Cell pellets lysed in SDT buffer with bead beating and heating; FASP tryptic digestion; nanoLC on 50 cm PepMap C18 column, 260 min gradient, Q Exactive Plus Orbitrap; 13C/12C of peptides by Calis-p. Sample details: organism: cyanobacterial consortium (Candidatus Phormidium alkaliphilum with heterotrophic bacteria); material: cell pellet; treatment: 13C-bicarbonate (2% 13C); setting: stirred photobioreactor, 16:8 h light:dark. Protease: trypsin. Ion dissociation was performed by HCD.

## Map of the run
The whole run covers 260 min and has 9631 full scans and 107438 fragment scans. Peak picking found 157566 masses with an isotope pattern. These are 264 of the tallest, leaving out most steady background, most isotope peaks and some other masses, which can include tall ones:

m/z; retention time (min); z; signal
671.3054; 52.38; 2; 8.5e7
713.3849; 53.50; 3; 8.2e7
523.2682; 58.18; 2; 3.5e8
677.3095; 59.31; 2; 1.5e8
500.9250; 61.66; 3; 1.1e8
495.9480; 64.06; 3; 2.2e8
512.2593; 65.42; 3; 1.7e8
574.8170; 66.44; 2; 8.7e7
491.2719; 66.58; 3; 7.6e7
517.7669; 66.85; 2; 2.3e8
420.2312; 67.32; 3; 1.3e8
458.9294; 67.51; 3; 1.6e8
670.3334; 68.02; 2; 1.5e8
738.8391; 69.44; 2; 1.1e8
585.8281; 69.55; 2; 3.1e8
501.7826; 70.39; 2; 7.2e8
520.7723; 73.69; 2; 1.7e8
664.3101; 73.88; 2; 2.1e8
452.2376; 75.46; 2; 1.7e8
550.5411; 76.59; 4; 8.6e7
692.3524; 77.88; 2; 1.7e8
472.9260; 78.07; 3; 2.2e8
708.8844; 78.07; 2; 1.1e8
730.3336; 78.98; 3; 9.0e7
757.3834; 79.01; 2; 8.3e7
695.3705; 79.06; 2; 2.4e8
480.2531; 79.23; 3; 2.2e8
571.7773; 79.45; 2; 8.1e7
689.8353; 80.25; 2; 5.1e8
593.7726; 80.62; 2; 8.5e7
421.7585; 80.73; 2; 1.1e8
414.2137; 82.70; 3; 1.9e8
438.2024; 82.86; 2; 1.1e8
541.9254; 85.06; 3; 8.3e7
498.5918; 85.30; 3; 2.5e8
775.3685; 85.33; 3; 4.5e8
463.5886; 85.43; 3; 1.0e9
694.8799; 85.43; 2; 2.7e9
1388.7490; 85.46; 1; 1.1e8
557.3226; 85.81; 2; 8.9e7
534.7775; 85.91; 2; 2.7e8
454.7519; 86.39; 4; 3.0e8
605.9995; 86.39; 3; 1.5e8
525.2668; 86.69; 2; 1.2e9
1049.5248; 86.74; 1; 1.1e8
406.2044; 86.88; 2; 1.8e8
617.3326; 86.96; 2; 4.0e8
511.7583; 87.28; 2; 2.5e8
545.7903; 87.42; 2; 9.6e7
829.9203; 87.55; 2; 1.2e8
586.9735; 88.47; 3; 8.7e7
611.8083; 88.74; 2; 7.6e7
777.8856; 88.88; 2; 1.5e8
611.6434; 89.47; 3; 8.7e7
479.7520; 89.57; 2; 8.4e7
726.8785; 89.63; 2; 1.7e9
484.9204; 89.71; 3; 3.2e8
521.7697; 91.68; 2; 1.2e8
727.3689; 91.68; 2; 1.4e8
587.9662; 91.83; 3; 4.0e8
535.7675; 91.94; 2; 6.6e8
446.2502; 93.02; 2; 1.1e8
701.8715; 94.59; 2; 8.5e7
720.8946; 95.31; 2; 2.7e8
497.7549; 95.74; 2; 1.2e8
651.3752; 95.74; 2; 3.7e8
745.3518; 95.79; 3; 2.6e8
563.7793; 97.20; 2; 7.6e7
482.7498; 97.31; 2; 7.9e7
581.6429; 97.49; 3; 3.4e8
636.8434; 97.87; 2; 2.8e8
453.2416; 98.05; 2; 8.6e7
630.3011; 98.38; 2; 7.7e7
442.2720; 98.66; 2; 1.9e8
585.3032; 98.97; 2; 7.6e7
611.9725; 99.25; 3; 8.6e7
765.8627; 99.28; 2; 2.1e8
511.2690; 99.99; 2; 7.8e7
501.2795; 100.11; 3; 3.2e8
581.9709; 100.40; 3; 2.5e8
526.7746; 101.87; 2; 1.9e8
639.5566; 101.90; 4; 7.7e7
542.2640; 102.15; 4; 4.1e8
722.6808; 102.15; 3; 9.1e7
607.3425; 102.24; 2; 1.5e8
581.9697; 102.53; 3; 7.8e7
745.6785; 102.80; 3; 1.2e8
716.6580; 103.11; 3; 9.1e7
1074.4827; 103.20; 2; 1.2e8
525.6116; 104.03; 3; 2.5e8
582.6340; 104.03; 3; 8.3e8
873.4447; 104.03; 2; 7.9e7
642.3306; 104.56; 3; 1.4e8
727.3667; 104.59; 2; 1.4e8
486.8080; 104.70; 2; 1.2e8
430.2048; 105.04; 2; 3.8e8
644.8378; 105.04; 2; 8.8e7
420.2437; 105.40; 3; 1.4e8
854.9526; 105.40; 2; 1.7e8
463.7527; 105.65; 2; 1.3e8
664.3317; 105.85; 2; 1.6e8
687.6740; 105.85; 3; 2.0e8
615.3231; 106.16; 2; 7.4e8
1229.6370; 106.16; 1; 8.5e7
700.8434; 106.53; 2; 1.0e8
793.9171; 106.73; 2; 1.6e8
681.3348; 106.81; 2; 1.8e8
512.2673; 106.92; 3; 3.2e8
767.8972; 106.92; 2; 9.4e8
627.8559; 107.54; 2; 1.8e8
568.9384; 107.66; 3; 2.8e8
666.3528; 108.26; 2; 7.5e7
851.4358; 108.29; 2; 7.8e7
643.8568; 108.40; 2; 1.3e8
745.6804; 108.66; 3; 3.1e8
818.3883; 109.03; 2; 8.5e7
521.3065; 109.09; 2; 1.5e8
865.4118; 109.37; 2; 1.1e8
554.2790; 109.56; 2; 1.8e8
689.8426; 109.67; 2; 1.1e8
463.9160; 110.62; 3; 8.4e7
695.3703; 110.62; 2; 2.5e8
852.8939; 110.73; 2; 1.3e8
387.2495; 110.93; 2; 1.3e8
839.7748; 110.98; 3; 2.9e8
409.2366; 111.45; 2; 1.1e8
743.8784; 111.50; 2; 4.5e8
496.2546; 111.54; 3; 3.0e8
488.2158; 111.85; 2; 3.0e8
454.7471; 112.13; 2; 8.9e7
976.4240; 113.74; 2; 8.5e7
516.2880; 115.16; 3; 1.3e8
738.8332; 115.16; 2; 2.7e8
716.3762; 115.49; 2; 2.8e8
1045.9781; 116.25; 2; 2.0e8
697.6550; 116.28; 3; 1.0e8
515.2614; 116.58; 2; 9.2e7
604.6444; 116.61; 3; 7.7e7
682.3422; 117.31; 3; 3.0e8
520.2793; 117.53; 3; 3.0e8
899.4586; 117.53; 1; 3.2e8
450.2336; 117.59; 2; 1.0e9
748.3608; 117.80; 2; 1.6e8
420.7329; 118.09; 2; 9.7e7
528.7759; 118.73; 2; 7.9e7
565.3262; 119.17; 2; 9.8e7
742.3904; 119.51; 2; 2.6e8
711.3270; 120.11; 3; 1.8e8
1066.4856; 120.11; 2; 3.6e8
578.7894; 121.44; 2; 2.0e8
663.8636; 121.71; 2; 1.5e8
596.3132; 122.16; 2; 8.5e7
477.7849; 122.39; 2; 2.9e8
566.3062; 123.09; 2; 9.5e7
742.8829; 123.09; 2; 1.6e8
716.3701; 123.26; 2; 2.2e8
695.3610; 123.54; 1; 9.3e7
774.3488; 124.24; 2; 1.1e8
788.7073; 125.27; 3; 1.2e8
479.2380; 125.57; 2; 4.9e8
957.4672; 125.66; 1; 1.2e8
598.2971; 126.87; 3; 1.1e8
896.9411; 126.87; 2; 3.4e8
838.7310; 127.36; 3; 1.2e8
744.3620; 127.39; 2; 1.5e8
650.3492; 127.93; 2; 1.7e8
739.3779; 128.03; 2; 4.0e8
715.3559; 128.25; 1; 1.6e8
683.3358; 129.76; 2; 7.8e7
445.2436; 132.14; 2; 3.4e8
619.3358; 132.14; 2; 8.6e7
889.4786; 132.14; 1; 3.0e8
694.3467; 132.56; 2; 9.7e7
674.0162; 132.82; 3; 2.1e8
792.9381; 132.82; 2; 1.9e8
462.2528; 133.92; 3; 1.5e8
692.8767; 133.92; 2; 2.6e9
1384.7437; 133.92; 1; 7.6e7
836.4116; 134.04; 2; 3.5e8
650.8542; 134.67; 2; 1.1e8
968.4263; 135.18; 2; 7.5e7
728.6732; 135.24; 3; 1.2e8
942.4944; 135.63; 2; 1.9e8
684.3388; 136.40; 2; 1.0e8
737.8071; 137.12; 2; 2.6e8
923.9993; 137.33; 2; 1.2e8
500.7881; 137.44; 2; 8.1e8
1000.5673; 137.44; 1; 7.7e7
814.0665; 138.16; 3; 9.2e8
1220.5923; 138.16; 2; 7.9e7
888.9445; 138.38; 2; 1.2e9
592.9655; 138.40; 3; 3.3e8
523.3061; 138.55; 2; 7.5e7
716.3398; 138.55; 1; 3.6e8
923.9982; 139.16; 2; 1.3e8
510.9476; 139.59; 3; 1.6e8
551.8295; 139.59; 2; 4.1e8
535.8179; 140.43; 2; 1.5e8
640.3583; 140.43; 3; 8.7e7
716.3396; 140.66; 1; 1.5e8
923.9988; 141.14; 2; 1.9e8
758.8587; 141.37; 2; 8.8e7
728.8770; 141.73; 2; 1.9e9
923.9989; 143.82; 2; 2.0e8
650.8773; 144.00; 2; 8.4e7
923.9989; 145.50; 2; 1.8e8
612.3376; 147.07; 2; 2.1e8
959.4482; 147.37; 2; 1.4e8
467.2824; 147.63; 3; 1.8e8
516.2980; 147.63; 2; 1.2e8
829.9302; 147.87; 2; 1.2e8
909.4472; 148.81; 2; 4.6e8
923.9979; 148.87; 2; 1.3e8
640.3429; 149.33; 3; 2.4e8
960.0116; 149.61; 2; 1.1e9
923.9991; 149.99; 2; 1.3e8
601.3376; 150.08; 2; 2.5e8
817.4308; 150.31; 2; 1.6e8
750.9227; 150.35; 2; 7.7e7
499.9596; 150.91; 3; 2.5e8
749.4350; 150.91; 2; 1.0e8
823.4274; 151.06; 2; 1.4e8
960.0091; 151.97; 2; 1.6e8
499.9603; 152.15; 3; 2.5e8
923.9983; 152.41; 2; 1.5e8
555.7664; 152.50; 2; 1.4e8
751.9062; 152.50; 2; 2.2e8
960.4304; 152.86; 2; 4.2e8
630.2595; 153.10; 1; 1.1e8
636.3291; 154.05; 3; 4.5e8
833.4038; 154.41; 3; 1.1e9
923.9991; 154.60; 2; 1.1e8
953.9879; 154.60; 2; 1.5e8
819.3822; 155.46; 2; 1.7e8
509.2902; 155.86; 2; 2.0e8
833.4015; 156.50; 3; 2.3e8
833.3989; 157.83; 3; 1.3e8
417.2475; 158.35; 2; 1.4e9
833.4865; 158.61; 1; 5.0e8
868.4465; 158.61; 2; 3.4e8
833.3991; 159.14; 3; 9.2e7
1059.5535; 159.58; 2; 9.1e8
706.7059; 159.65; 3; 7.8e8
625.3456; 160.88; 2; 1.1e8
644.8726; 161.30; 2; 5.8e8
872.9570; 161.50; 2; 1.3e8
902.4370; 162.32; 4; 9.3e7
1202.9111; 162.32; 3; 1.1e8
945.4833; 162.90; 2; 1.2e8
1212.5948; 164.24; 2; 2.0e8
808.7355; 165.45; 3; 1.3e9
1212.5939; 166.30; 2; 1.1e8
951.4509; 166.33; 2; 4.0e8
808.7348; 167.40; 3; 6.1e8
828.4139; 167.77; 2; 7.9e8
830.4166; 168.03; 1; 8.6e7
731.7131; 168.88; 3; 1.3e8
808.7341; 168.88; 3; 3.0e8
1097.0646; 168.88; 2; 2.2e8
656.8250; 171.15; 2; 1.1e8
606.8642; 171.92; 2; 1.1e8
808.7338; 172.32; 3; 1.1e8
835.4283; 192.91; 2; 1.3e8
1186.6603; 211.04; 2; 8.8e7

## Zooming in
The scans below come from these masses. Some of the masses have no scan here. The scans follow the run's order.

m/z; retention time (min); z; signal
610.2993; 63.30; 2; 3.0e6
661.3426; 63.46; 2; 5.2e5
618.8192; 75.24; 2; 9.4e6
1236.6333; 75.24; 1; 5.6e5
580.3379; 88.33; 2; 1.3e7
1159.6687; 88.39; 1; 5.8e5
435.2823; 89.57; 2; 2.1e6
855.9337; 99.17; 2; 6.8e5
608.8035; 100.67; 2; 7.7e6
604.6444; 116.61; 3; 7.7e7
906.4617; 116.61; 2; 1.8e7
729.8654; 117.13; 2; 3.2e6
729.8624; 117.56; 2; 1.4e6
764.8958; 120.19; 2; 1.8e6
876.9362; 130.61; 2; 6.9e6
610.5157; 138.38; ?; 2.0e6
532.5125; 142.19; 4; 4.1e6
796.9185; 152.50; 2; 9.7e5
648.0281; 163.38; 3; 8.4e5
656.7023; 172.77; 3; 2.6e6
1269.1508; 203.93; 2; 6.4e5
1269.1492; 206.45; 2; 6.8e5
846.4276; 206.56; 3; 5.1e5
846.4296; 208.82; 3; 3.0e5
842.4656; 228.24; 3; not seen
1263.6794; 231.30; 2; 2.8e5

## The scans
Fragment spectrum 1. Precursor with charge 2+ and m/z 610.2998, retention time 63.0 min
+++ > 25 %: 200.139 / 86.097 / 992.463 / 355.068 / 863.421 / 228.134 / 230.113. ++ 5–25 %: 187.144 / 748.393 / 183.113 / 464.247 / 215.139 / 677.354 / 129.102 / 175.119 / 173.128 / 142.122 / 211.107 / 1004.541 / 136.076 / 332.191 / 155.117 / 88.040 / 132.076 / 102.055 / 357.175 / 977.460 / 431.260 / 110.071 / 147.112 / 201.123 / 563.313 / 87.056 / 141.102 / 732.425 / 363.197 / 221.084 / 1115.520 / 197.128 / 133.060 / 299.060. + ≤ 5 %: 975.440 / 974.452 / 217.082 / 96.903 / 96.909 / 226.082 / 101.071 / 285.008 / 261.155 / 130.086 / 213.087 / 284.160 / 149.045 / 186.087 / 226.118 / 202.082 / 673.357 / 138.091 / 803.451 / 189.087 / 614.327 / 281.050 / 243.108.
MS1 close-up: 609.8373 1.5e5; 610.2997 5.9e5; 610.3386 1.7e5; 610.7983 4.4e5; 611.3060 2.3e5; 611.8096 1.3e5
Assigned peaks: 175.119 y1 +R, 363.197 y3 +ST, 464.247 y4 +T, 563.313 y5 +V, 677.354 y6 +N, 748.393 y7 +A, 863.421 y8 +D, 992.463 y9 +E, 228.134 b2 +NL, 357.175 b3 +E, 974.452 y9-H2O, 975.440 y9-NH3, 211.107 b2-NH3, 87.056 a1, 200.139 a2, 173.128 int(VT-CO), 183.113 int(VT-H2O), 186.087 int(AN), 189.087 int(TS), 201.123 int(VT), 86.097 L/I immonium, 88.040 D immonium, 102.055 E immonium
Best match: NLEDANVTSTR [very high]

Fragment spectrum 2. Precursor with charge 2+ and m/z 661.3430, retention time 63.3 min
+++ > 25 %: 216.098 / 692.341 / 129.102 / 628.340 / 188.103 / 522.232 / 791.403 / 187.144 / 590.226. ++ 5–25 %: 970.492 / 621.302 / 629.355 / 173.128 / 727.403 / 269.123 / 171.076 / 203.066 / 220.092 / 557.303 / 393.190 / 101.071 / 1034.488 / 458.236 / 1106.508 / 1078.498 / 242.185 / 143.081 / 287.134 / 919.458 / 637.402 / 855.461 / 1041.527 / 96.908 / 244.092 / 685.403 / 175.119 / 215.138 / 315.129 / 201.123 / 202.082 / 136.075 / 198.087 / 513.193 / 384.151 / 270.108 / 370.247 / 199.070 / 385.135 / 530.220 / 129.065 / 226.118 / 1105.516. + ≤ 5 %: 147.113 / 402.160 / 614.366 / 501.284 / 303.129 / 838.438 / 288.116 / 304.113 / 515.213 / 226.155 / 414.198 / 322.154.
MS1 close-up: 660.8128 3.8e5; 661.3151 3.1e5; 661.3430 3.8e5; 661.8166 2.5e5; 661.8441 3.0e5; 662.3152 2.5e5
Assigned peaks: 220.092 y2 +NS, 242.185 b2 +LK, 370.247 b3 +Q, 501.284 b4 +M, 614.366 b5 +L, 685.403 b6 +A, 202.082 y2-H2O, 203.066 y2-NH3, 303.129 y3-H2O, 304.113 y3-NH3, 101.071 Q immonium
Best match: LKQMLASQTTNS [high]
Likely also present: NTADQVAVEAM(+15.99)R, charge 2, m/z 660.81; its peaks: 175.119 y1, 216.098 b2, 287.134 b3, 322.154 y2, 393.190 y3, 402.160 b4, 522.232 y4, 530.220 b5, 621.302 y5, 692.341 y6, 791.403 y7, 919.458 y8, 1034.488 y9

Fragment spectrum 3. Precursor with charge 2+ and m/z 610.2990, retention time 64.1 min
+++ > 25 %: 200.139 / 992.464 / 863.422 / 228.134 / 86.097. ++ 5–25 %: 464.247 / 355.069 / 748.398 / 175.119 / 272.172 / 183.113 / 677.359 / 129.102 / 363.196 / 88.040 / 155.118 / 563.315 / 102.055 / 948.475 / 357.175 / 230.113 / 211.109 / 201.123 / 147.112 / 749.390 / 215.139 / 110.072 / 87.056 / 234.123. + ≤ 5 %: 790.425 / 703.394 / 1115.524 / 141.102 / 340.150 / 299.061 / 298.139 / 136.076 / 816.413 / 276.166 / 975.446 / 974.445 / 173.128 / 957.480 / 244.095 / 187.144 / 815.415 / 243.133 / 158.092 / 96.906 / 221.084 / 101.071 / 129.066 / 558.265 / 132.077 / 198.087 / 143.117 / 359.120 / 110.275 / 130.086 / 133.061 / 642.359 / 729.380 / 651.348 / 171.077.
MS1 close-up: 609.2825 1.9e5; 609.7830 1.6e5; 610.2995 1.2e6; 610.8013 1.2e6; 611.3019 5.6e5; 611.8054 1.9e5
The same precursor as scan 1. Recurring here: scan 1's y1, y3, y4, y5, y6, y7, y8 and y9.
Assigned peaks: 175.119 y1 +R, 276.166 y2 +T, 363.196 y3 +S, 464.247 y4 +T, 563.315 y5 +V, 677.359 y6 +N, 748.398 y7 +A, 863.422 y8 +D, 992.464 y9 +E, 228.134 b2 +NL, 357.175 b3 +E, 158.092 y1-NH3, 974.445 y9-H2O, 975.446 y9-NH3, 211.109 b2-NH3, 340.150 b3-NH3, 87.056 a1, 200.139 a2, 173.128 int(VT-CO), 183.113 int(VT-H2O), 201.123 int(VT), 215.139 int(LE-CO), 243.133 int(LE), 86.097 L/I immonium, 88.040 D immonium, 102.055 E immonium
Best match: NLEDANVTSTR [very high]

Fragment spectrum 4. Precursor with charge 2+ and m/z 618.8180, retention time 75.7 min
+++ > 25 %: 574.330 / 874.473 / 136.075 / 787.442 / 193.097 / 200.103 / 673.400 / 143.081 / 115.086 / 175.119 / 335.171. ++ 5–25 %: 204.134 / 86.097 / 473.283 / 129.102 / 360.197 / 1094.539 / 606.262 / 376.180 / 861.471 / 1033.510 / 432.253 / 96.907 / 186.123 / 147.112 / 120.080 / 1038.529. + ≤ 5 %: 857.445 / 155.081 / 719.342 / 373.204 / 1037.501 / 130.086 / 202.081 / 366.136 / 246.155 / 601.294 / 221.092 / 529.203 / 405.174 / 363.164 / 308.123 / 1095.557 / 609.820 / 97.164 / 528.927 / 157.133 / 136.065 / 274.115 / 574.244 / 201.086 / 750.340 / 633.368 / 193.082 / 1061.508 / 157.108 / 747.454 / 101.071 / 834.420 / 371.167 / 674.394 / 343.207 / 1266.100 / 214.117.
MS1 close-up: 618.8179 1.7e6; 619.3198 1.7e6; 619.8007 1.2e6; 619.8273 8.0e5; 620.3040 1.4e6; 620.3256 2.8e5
Assigned peaks: 175.119 y1 +R, 246.155 y2 +A, 360.197 y3 +N, 473.283 y4 +L, 574.330 y5 +T, 673.400 y6 +V, 787.442 y7 +N, 874.473 y8 +S, 143.081 b2 +AA, 200.103 b3 +G, 363.164 b4 +Y, 157.108 y1-H2O, 857.445 y8-NH3, 115.086 a2, 335.171 a4, 609.820 precursor-H2O^2, 186.123 int(NV-CO), 193.097 int(GY-CO), 202.081 int(SN), 214.117 int(NV), 221.092 int(GY), 308.123 int(GYS), 86.097 L/I immonium, 136.075 Y immonium
Best match: AAGYSNVTLNAR [very high]

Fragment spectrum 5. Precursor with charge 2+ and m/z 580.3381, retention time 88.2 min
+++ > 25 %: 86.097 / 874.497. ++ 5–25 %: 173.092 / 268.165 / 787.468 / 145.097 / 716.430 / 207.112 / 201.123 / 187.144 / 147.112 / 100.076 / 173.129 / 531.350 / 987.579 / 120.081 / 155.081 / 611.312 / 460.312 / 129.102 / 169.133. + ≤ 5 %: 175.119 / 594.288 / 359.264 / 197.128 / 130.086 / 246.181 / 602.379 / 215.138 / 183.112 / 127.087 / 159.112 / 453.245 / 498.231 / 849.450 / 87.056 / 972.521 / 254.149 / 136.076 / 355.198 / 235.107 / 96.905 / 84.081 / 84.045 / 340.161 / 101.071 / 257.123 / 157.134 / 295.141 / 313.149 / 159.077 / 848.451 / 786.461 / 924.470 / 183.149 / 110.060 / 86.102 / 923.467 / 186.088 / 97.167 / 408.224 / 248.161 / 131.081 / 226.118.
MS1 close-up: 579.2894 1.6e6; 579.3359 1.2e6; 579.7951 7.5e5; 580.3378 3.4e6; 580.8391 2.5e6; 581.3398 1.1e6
Assigned peaks: 147.112 y1 +K, 246.181 y2 +V, 359.264 y3 +I, 460.312 y4 +T, 531.350 y5 +A, 716.430 y7 +NA, 787.468 y8 +A, 874.497 y9 +S, 987.579 y10 +I, 173.092 b2 +AT, 129.102 y1-H2O, 130.086 y1-NH3, 155.081 b2-H2O, 268.165 b3-H2O, 355.198 b4-H2O, 611.312 b7-H2O, 145.097 a2, 131.081 int(SA-CO), 159.077 int(SA), 173.129 int(IS-CO), 183.112 int(IS-H2O), 186.088 int(AN), 187.144 int(TI-CO), 197.128 int(TI-H2O), 201.123 int(IS), 215.138 int(TI), 257.123 int(ANA), 84.081 K-NH3 immonium, 86.097 L/I immonium, 87.056 N immonium
Best match: ATISANAATIVK [very high]

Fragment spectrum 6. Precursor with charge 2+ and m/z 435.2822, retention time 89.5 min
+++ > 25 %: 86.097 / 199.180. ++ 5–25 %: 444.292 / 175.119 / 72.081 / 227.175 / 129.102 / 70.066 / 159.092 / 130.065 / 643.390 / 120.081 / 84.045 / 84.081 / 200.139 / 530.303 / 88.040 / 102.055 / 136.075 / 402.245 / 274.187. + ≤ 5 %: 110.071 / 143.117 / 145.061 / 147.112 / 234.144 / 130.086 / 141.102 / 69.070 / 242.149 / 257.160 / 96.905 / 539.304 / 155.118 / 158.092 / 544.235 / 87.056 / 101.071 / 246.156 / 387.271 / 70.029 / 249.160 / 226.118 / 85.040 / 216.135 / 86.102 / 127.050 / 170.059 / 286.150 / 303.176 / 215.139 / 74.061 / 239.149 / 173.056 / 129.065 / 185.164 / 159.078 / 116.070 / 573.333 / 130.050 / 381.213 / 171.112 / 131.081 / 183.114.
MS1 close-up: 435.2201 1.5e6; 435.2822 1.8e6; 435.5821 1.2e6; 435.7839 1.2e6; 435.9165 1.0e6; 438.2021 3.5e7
Assigned peaks: 175.119 y1 +R, 303.176 y2 +Q, 402.245 y3 +V, 530.303 y4 +Q, 643.390 y5 +L, 227.175 b2 +IL, 158.092 y1-NH3, 286.150 y2-NH3, 199.180 a2, 242.149 int(LQ), 72.081 V immonium, 84.045 Q-NH3 immonium, 86.097 L/I immonium, 101.071 Q immonium
Best match: ILLQVQR [moderate]

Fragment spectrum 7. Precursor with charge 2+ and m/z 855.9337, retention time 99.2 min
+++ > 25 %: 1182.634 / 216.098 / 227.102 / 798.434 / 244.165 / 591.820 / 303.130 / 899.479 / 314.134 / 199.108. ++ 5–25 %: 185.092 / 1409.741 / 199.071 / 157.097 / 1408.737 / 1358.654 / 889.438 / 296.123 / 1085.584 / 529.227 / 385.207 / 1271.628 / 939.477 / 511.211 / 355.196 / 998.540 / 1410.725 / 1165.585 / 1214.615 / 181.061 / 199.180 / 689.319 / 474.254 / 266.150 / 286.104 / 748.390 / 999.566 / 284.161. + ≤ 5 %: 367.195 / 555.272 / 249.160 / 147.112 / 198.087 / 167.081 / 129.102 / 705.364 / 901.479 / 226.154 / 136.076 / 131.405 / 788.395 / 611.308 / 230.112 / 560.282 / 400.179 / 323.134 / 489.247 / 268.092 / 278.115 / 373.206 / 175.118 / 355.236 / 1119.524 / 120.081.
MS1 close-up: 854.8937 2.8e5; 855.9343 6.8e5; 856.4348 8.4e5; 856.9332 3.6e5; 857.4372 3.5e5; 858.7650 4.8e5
Assigned peaks: 147.112 y1 +K, 244.165 y2 +P, 373.206 y3 +E, 474.254 y4 +T, 798.434 y7 +PNL, 899.479 y8 +T, 998.540 y9 +V, 1085.584 y10 +S, 1182.634 y11 +P, 591.820 y11^2, 1408.737 y13 +PE, 748.390 y14^2 +S, 216.098 b2 +SQ, 303.130 b3 +S, 400.179 b4 +P, 529.227 b5 +E, 129.102 y1-H2O, 226.154 y2-H2O, 355.196 y3-H2O, 198.087 b2-H2O, 199.071 b2-NH3, 286.104 b3-NH3, 511.211 b5-H2O, 157.097 int(SP-CO), 167.081 int(SP-H2O), 185.092 int(SP), 199.108 int(TP), 227.102 int(PE), 266.150 int(PSV-H2O), 284.161 int(PSV), 296.123 int(SPE-H2O), 314.134 int(SPE), 385.207 int(PSVT), 555.272 int(PNLTE), 1409.741 y13 isotope
Best match: SQSPEPSVTPNLTEPK [very high]

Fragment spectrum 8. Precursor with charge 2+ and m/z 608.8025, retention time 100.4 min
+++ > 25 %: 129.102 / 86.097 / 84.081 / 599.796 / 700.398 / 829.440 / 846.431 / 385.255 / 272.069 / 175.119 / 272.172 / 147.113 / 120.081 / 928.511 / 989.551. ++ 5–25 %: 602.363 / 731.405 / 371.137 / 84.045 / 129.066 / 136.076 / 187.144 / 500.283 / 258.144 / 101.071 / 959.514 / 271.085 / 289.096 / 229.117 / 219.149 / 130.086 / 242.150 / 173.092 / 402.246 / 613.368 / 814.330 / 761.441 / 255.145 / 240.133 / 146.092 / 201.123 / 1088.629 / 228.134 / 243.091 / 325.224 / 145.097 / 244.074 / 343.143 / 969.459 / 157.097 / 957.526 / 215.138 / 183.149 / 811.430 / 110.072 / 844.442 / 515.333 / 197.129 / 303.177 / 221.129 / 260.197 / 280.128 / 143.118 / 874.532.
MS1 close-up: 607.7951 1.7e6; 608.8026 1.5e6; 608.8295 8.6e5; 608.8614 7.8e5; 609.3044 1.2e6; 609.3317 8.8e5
Assigned peaks: 175.119 y1 +R, 272.172 y2 +P, 385.255 y3 +I, 500.283 y4 +D, 613.368 y5 +L, 700.398 y6 +S, 829.440 y7 +E, 928.511 y8 +V, 289.096 b2 +QC(+57.02), 255.145 y2-NH3, 811.430 y7-H2O, 271.085 b2-H2O, 272.069 b2-NH3, 371.137 b3-NH3, 101.071 a1, 599.796 precursor-H2O^2, 201.123 int(SL), 229.117 int(VE), 84.045 E-H2O immonium, 86.097 L/I immonium
Best match: QC(+57.02)VESLDIPR [very high]

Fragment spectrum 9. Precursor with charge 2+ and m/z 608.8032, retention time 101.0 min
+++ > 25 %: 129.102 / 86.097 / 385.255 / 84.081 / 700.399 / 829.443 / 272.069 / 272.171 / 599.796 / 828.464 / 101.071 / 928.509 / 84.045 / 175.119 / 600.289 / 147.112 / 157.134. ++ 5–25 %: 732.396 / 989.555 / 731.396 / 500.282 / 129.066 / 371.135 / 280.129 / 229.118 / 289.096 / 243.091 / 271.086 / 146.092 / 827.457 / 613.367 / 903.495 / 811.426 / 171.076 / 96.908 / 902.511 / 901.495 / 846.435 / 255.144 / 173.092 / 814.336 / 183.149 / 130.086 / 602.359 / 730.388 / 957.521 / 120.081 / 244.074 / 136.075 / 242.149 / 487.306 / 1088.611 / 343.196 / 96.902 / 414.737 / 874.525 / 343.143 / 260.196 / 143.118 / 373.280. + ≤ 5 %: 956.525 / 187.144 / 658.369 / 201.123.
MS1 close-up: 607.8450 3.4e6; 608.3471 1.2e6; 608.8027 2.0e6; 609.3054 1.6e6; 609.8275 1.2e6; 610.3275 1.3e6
The same precursor as scan 8. Recurring here: scan 8's y1, y2, y3, y4, y5, y6, y7 and y8.
Assigned peaks: 175.119 y1 +R, 272.171 y2 +P, 385.255 y3 +I, 500.282 y4 +D, 613.367 y5 +L, 700.399 y6 +S, 829.443 y7 +E, 928.509 y8 +V, 289.096 b2 +QC(+57.02), 255.144 y2-NH3, 811.426 y7-H2O, 271.086 b2-H2O, 272.069 b2-NH3, 371.135 b3-NH3, 814.336 b7-H2O, 101.071 a1, 599.796 precursor-H2O^2, 600.289 precursor-NH3^2, 201.123 int(SL), 229.118 int(VE), 84.045 E-H2O immonium, 86.097 L/I immonium
Best match: QC(+57.02)VESLDIPR [very high]

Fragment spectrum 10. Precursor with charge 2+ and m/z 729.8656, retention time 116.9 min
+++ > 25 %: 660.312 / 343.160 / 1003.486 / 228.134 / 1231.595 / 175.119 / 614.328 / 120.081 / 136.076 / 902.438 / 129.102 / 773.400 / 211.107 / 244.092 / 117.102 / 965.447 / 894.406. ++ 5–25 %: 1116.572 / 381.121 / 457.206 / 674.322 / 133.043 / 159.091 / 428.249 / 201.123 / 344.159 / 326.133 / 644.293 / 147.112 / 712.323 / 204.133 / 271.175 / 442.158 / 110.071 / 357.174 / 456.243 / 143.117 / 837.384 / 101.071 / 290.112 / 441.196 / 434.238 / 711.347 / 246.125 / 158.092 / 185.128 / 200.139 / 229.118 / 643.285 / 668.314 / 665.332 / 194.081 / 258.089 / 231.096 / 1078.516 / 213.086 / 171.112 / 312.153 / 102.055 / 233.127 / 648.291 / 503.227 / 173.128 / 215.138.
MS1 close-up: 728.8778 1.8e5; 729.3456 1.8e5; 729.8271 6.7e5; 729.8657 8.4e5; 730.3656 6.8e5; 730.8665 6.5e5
Assigned peaks: 175.119 y1 +R, 660.312 y5, 773.400 y6 +I, 902.438 y7 +E, 1003.486 y8 +T, 1116.572 y9 +I, 1231.595 y10 +D, 228.134 b2 +VQ, 343.160 b3 +D, 456.243 b4 +I, 158.092 y1-NH3, 643.285 y5-NH3, 211.107 b2-NH3, 326.133 b3-NH3, 200.139 a2, 428.249 a4, 201.123 int(DI-CO), 213.086 int(TE-H2O), 215.138 int(IT), 229.118 int(DI), 231.096 int(TE), 244.092 int(QD), 258.089 int(PC(+57.02)), 357.174 int(QDI), 101.071 Q immonium, 102.055 E immonium, 133.043 C(cam) immonium
Best match: VQDITEIPC(+57.02)VER [very high]

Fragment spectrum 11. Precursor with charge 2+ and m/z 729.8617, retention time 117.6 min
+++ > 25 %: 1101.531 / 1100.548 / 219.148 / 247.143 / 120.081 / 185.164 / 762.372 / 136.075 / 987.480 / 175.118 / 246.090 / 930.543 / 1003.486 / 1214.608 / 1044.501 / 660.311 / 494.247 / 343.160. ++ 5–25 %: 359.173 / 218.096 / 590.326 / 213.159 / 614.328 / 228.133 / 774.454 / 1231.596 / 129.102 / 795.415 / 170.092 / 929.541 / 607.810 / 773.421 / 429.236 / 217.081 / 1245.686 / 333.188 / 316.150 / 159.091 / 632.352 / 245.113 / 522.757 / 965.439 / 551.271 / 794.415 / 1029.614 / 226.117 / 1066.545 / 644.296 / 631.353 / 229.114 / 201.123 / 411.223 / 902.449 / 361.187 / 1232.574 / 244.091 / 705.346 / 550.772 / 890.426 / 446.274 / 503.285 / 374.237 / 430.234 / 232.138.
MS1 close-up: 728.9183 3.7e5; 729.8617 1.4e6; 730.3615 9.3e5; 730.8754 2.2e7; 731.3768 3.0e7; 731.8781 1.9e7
Same precursor as scan 10. The peaks in common include scan 10's b2, b3, y1, y5, y8 and y10.
Assigned peaks: 175.118 y1 +R, 660.311 y5, 1003.486 y8 +TEI, 1231.596 y10 +DI, 228.133 b2 +VQ, 343.160 b3 +D
Best match: VQDITEIPC(+57.02)VER [high]

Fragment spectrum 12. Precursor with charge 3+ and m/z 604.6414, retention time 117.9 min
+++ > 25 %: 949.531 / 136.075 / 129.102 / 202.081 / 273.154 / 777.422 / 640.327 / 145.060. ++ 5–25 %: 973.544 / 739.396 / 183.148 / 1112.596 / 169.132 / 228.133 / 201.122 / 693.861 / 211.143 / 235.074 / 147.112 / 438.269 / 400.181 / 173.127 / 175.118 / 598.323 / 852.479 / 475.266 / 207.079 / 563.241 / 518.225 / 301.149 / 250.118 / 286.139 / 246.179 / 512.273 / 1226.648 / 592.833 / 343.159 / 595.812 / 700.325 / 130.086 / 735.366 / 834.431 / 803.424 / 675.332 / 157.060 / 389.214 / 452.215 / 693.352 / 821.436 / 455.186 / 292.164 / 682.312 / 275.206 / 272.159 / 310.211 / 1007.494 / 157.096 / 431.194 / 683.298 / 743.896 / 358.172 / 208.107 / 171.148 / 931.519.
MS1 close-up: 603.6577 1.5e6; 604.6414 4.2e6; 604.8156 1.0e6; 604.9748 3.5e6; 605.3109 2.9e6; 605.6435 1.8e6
Assigned peaks: 147.112 y1 +K, 275.206 y2 +K, 438.269 y3 +Y, 640.327 y5 +SD, 739.396 y6 +V, 852.479 y7 +L, 949.531 y8 +P, 475.266 y8^2, 1112.596 y9 +Y, 834.431 y15^2, 145.060 b2 +SG, 202.081 b3 +G, 301.149 b4 +V, 358.172 b5 +G, 700.325 b8 +DLN, 129.102 y1-H2O, 130.086 y1-NH3, 931.519 y8-H2O, 455.186 b6-H2O, 682.312 b8-H2O, 683.298 b8-NH3, 273.154 a4, 157.096 int(GV), 183.148 int(PL-CO), 211.143 int(PL), 228.133 int(LN), 286.139 int(GDL), 292.164 int(YK), 310.211 int(PLV), 343.159 int(DLN), 400.181 int(GDLN), 512.273 int(PLVSD), 675.332 int(PLVSDY), 136.075 Y immonium
Best match: SGGVGDLNYPLVSDYKK [very high]

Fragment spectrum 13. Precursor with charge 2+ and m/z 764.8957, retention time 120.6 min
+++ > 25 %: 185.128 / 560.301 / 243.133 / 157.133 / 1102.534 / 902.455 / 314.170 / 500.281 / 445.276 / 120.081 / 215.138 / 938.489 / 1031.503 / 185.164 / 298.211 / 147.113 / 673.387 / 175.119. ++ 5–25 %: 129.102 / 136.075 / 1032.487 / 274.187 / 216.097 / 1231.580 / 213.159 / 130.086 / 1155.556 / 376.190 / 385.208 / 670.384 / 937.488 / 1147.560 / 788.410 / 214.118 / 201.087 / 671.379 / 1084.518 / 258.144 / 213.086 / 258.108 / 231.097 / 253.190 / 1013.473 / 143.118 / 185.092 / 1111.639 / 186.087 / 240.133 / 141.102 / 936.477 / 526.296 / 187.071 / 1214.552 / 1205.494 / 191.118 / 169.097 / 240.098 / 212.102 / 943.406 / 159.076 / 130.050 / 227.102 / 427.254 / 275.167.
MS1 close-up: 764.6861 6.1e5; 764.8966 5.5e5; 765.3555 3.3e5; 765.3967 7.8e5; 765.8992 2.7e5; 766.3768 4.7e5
Assigned peaks: 147.113 y1 +K, 275.167 y2 +Q, 445.276 y4 +GL, 560.301 y5 +N(+0.98), 673.387 y6 +L, 788.410 y7 +D, 902.455 y8 +N, 1031.503 y9 +E, 1102.534 y10 +A, 1231.580 y11 +E, 185.128 b2 +LA, 298.211 b3 +L, 427.254 b4 +E, 1084.518 b10, 129.102 y1-H2O, 130.086 y1-NH3, 258.144 y2-NH3, 1214.552 y11-NH3, 157.133 a2, 201.087 int(EA), 215.138 int(LE-CO), 243.133 int(LE), 314.170 int(ALE), 385.208 int(ALEA)
Best match: LALEAENDLN(+0.98)GLQK [very high]

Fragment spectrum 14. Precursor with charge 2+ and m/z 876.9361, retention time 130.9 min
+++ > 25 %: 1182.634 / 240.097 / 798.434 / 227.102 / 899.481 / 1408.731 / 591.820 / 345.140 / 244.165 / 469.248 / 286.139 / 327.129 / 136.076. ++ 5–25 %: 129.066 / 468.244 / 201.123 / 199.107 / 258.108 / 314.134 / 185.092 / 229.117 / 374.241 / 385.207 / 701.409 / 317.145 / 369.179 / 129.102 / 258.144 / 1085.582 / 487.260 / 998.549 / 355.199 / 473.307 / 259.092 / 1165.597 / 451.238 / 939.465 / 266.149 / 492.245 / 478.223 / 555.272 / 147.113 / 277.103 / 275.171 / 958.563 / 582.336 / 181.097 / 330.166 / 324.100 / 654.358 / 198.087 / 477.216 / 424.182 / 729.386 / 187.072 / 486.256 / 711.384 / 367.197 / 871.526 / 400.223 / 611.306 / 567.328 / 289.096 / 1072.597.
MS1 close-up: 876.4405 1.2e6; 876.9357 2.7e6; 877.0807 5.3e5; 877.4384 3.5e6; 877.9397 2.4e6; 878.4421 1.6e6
Relative to scan 7, this peptide measures about 42.00 Da heavier. Recurring here: that scan's y2, y7, y8, y9, y10, y11, y11^2 and y13. Shifted by that mass: scan 7's b2 to 258.108, b3 to 345.140.
Assigned peaks: 147.113 y1 +K, 244.165 y2 +P, 798.434 y7, 899.481 y8 +T, 998.549 y9 +V, 1085.582 y10 +S, 1182.634 y11 +P, 591.820 y11^2, 1408.731 y13 +PE, 258.108 b2 +(+42.01)-SQ, 345.140 b3 +S, 129.102 y1-H2O, 355.199 y3-H2O, 1165.597 y11-NH3, 240.097 b2-H2O, 327.129 b3-H2O, 424.182 b4-H2O, 317.145 a3, 181.097 int(TP-H2O), 185.092 int(SP), 199.107 int(TP), 201.123 int(VT), 227.102 int(PE), 314.134 int(SPE), 385.207 int(PSVT), 555.272 int(PNLTE), 611.306 int(PEPSVT)
Best match: (+42.01)-SQSPEPSVTPNLTEPK [very high]

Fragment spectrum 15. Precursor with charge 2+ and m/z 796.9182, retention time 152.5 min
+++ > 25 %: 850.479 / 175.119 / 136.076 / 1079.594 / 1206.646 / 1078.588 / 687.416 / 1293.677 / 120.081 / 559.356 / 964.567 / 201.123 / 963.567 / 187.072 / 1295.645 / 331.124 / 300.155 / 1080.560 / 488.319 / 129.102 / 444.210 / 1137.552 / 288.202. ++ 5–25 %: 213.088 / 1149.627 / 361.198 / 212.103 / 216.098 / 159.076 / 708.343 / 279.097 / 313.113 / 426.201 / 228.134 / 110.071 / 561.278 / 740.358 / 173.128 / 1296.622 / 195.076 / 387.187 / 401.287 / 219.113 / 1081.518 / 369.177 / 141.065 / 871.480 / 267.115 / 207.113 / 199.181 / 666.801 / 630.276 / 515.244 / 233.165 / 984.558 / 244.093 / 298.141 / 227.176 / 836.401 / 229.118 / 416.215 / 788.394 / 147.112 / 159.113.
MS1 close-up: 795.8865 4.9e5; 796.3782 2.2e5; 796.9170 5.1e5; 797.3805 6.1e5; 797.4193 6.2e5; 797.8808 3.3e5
Assigned peaks: 175.119 y1 +R, 288.202 y2 +I, 401.287 y3 +L, 488.319 y4 +S, 559.356 y5 +A, 687.416 y6 +Q, 850.479 y7 +Y, 963.567 y8 +L, 1078.588 y9 +D, 1149.627 y10 +A, 1206.646 y11 +G, 1293.677 y12 +S, 187.072 b2 +AD, 300.155 b3 +L, 387.187 b4 +S, 444.210 b5 +G, 515.244 b6 +A, 630.276 b7 +D, 369.177 b4-H2O, 426.201 b5-H2O, 159.076 a2, 416.215 a5, 173.128 int(LS-CO), 199.181 int(LI-CO), 201.123 int(LS), 216.098 int(SGA), 227.176 int(LI), 229.118 int(DL), 244.093 int(GAD), 331.124 int(SGAD), 136.076 Y immonium, 964.567 y8 isotope, 1079.594 y9 isotope
Best match: ADLSGADLYQASLIR [very high]

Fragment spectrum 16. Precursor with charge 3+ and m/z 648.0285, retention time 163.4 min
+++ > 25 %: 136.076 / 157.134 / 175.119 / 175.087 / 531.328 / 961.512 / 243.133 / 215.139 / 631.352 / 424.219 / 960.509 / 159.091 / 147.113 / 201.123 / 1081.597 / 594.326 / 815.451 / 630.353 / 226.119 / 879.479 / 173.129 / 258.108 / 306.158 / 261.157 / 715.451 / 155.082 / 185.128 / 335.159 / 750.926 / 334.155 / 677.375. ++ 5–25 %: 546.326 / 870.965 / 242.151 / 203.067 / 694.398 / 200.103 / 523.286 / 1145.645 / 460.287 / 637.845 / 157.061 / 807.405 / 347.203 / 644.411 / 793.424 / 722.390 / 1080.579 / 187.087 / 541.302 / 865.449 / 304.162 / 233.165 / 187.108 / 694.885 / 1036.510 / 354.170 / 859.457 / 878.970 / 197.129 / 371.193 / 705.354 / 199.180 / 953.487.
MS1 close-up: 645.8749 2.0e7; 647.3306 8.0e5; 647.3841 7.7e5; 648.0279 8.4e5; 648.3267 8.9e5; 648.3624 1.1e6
Assigned peaks: 175.119 y1 +R, 347.203 y3 +AT, 460.287 y4 +L, 531.328 y5 +A, 644.411 y6 +I, 715.451 y7 +A, 878.970 y16^2, 185.128 b2 +AL, 424.219 b4-H2O, 157.134 a2, 371.193 int(LQE), 879.479 y16^2 isotope
Best match: ALQELLEADDKAIALATR at M+1 [high]

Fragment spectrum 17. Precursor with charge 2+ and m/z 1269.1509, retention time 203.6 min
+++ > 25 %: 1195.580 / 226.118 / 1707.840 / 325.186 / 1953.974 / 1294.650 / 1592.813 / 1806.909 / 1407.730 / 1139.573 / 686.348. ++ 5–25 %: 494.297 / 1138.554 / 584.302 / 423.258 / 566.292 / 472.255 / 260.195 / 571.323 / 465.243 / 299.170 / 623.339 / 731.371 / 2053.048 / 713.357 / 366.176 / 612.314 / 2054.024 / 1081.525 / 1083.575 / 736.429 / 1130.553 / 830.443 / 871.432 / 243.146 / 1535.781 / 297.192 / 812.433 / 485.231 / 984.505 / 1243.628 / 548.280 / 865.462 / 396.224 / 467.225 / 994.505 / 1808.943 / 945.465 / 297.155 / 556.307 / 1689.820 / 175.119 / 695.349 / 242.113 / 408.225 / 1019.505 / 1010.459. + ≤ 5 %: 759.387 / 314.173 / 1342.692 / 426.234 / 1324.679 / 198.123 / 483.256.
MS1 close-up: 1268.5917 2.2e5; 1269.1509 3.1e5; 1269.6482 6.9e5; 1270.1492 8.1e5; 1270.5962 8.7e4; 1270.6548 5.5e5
Assigned peaks: 260.195 y2 +LK, 423.258 y3 +Y, 494.297 y4 +A, 623.339 y5 +E, 736.429 y6 +L, 865.462 y7 +E, 994.505 y8 +E, 1138.554 y10 +GS, 1195.580 y11 +G, 1294.650 y12 +V, 1407.730 y13 +L, 1535.781 y14 +Q, 1592.813 y15 +G, 1707.840 y16 +D, 1806.909 y17 +V, 1953.974 y18 +F, 2053.048 y19 +V, 1139.573 y21^2 +PQ, 485.231 b5, 584.302 b6 +V, 731.371 b7 +F, 830.443 b8 +V, 945.465 b9 +D, 1130.553 b11 +GQ, 1243.628 b12 +L, 1342.692 b13 +V, 759.387 y14-H2O^2, 1689.820 y16-H2O, 242.113 b3-H2O, 467.225 b5-H2O, 566.292 b6-H2O, 713.357 b7-H2O, 812.433 b8-H2O, 1324.679 b13-H2O, 556.307 a6, 198.123 int(PQ-CO), 226.118 int(PQ), 297.155 int(APQ), 299.170 int(GQL), 314.173 int(LEA), 325.186 int(PQV), 396.224 int(APQV), 472.255 int(PQVF), 571.323 int(PQVFV), 686.348 int(PQVFVD)
Best match: TSAPQVFVDGQLVGGSEELEAYLK [high]

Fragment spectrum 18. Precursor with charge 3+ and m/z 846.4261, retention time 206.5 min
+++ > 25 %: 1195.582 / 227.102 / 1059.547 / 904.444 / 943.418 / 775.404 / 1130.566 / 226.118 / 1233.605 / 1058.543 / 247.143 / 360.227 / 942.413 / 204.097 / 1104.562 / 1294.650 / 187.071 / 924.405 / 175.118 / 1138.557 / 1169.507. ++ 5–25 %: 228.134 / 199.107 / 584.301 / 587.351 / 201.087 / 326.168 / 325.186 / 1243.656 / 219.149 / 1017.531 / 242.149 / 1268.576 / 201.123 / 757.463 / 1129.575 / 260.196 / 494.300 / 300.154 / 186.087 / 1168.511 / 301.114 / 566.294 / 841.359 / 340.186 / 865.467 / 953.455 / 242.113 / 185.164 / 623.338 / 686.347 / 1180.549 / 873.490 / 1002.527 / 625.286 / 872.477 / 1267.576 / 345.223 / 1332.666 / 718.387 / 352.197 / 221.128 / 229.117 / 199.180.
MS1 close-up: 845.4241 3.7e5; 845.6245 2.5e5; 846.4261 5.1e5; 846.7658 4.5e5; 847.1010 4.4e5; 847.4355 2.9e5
The same neutral mass as scan 17, in a different charge state, but 3 min later. Shared peaks include that scan's b6, y2, y4, y5, y7, y10, y11 and y12.
Assigned peaks: 260.196 y2 +LK, 494.300 y4 +AY, 623.338 y5 +E, 865.467 y7 +EL, 1138.557 y10 +GSE, 1195.582 y11 +G, 1294.650 y12 +V, 584.301 b6, 242.113 b3-H2O, 566.294 b6-H2O, 301.114 int(DGQ), 325.186 int(PQV), 686.347 int(PQVFVD)
Best match: TSAPQVFVDGQLVGGSEELEAYLK [high]

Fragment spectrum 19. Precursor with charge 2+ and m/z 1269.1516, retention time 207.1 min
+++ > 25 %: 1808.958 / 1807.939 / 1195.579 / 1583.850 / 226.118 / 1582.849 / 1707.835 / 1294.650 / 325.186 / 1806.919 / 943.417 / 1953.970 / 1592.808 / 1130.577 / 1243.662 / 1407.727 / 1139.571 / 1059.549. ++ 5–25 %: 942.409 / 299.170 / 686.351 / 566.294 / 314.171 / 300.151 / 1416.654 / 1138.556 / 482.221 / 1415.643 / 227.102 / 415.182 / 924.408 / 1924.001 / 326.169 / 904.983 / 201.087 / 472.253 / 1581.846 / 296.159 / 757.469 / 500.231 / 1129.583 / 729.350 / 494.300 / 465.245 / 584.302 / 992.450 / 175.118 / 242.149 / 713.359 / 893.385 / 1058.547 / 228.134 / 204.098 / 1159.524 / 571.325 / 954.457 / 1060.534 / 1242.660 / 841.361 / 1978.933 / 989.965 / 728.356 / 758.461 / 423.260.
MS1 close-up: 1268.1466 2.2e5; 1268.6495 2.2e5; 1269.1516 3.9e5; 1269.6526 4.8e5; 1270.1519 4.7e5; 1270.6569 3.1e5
The same precursor as scan 17, but 4 min later. Recurring here: that scan's y11, y12, y13, y15, y16, y17, y18 and y21^2.
Assigned peaks: 423.260 y3 +YLK, 494.300 y4 +A, 1138.556 y10, 1195.579 y11 +G, 1294.650 y12 +V, 1407.727 y13 +L, 1592.808 y15 +GQ, 1707.835 y16 +D, 1806.919 y17 +V, 1953.970 y18 +F, 1139.571 y21^2 +PQV, 584.302 b6, 1130.577 y21-H2O^2, 566.294 b6-H2O, 713.359 b7-H2O, 296.159 int(LEA-H2O), 299.170 int(GQL), 314.171 int(LEA), 325.186 int(PQV), 472.253 int(PQVF), 571.325 int(PQVFV), 686.351 int(PQVFVD)
Best match: TSAPQVFVDGQLVGGSEELEAYLK [high]

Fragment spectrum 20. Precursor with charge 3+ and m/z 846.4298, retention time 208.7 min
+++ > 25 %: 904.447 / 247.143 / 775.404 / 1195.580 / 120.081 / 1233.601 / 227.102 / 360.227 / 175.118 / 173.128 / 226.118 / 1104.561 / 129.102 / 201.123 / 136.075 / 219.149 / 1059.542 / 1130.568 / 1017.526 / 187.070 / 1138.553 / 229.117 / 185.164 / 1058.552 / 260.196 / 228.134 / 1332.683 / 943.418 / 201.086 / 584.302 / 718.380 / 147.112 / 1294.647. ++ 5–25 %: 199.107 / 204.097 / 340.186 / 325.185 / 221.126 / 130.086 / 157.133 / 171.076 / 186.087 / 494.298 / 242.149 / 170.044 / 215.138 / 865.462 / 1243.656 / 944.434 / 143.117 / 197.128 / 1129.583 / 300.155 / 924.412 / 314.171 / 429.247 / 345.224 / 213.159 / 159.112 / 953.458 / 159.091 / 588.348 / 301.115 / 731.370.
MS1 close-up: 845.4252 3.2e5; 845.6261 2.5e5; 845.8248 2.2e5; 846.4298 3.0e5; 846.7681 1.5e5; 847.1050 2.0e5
The same precursor as scan 18, but 2 min later. Shared peaks include that scan's b6, y2, y4, y7, y10, y11 and y12.
Assigned peaks: 147.112 y1 +K, 260.196 y2 +L, 494.298 y4 +AY, 865.462 y7 +ELE, 1138.553 y10 +GSE, 1195.580 y11 +G, 1294.647 y12 +V, 584.302 b6, 731.370 b7 +F, 129.102 y1-H2O, 130.086 y1-NH3, 171.076 b2-H2O, 301.115 int(DGQ), 314.171 int(LEA), 325.185 int(PQV), 120.081 F immonium, 136.075 Y immonium
Best match: TSAPQVFVDGQLVGGSEELEAYLK [high]

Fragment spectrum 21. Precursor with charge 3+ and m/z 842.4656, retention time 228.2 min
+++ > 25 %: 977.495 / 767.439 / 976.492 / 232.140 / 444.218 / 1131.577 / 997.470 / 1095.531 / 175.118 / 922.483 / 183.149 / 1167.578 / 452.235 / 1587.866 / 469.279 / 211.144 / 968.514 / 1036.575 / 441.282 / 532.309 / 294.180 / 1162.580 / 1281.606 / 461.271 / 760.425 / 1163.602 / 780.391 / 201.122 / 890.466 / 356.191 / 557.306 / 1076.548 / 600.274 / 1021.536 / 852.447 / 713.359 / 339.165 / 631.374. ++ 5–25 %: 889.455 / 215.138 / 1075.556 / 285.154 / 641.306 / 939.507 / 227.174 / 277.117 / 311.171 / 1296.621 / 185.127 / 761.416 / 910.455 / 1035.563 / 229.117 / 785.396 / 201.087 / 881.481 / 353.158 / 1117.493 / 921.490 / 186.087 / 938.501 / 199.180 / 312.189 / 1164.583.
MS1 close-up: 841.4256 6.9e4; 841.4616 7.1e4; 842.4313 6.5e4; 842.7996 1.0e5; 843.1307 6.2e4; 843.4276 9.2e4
Assigned peaks: 461.271 y4, 532.309 y5 +A, 631.374 y6 +V, 760.425 y7 +E, 889.455 y8 +E, 976.492 y9 +S, 1075.556 y10 +V, 1162.580 y11 +S, 185.127 b2 +LA, 356.191 b4 +NG, 469.279 b5 +L, 938.501 b9, 1035.563 b10 +P, 339.165 b4-NH3, 921.490 b9-NH3, 441.282 a5, 285.154 int(NGL), 294.180 int(PIT-H2O), 312.189 int(PIT), 890.466 y8 isotope, 939.507 b9 isotope, 977.495 y9 isotope, 1036.575 b10 isotope
Best match: LANGLPWSVPITLSVSEEVANSLK at M+1 [very high]

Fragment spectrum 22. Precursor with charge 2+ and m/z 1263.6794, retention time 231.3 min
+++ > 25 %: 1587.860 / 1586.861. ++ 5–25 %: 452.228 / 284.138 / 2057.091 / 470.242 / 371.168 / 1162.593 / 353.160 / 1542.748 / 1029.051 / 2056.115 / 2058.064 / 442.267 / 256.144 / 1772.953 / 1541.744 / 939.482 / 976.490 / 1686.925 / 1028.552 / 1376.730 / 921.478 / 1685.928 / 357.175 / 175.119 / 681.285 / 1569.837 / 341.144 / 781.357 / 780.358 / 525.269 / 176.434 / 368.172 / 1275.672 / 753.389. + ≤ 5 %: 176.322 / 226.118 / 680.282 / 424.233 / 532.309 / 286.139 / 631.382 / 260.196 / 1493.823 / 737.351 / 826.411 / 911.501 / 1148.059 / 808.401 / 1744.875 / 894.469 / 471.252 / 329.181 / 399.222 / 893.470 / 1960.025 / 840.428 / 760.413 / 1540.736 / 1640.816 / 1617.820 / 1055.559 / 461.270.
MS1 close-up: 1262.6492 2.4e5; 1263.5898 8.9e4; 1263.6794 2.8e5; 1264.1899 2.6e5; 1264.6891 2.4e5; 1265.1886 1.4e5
Assigned peaks: 260.196 y2 +LK, 461.270 y4 +NS, 532.309 y5 +A, 631.382 y6 +V, 760.413 y7 +E, 976.490 y9 +SE, 1162.593 y11 +SV, 1275.672 y12 +L, 1376.730 y13 +T, 1586.861 y15 +PI, 1685.928 y16 +V, 1772.953 y17 +S, 2056.115 y19 +PW, 1028.552 y19^2, 357.175 b4, 753.389 b7 +LPW, 840.428 b8 +S, 939.482 b9 +V, 1569.837 y15-NH3, 921.478 b9-H2O, 329.181 a4, 911.501 a9, 286.139 int(N(+0.98)GL), 353.160 int(PWS-H2O), 371.168 int(PWS), 470.242 int(PWSV), 1029.051 y19^2 isotope, 1587.860 y15 isotope, 1686.925 y16 isotope
Best match: LAN(+0.98)GLPWSVPITLSVSEEVANSLK at M+1 [high]

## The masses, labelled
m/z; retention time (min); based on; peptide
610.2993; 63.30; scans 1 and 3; NLEDANVTSTR
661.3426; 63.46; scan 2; LKQMLASQTTNS
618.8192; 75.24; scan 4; AAGYSNVTLNAR
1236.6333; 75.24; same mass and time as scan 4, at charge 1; AAGYSNVTLNAR
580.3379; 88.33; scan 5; ATISANAATIVK
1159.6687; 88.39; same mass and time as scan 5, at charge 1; ATISANAATIVK
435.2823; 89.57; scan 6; ILLQVQR (uncertain)
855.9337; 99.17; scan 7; SQSPEPSVTPNLTEPK
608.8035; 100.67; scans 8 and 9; QC(+57.02)VESLDIPR
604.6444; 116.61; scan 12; SGGVGDLNYPLVSDYKK
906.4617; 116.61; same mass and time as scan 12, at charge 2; SGGVGDLNYPLVSDYKK
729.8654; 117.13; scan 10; VQDITEIPC(+57.02)VER
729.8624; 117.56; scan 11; VQDITEIPC(+57.02)VER
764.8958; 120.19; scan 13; LALEAENDLN(+0.98)GLQK
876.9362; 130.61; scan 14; (+42.01)-SQSPEPSVTPNLTEPK
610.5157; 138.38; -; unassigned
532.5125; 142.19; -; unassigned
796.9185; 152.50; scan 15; ADLSGADLYQASLIR
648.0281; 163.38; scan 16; ALQELLEADDKAIALATR at M+1
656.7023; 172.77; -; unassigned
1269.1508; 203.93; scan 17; TSAPQVFVDGQLVGGSEELEAYLK
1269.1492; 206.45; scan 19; TSAPQVFVDGQLVGGSEELEAYLK
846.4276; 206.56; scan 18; TSAPQVFVDGQLVGGSEELEAYLK
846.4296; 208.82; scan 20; TSAPQVFVDGQLVGGSEELEAYLK
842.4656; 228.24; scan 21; LANGLPWSVPITLSVSEEVANSLK at M+1
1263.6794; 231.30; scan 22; LAN(+0.98)GLPWSVPITLSVSEEVANSLK at M+1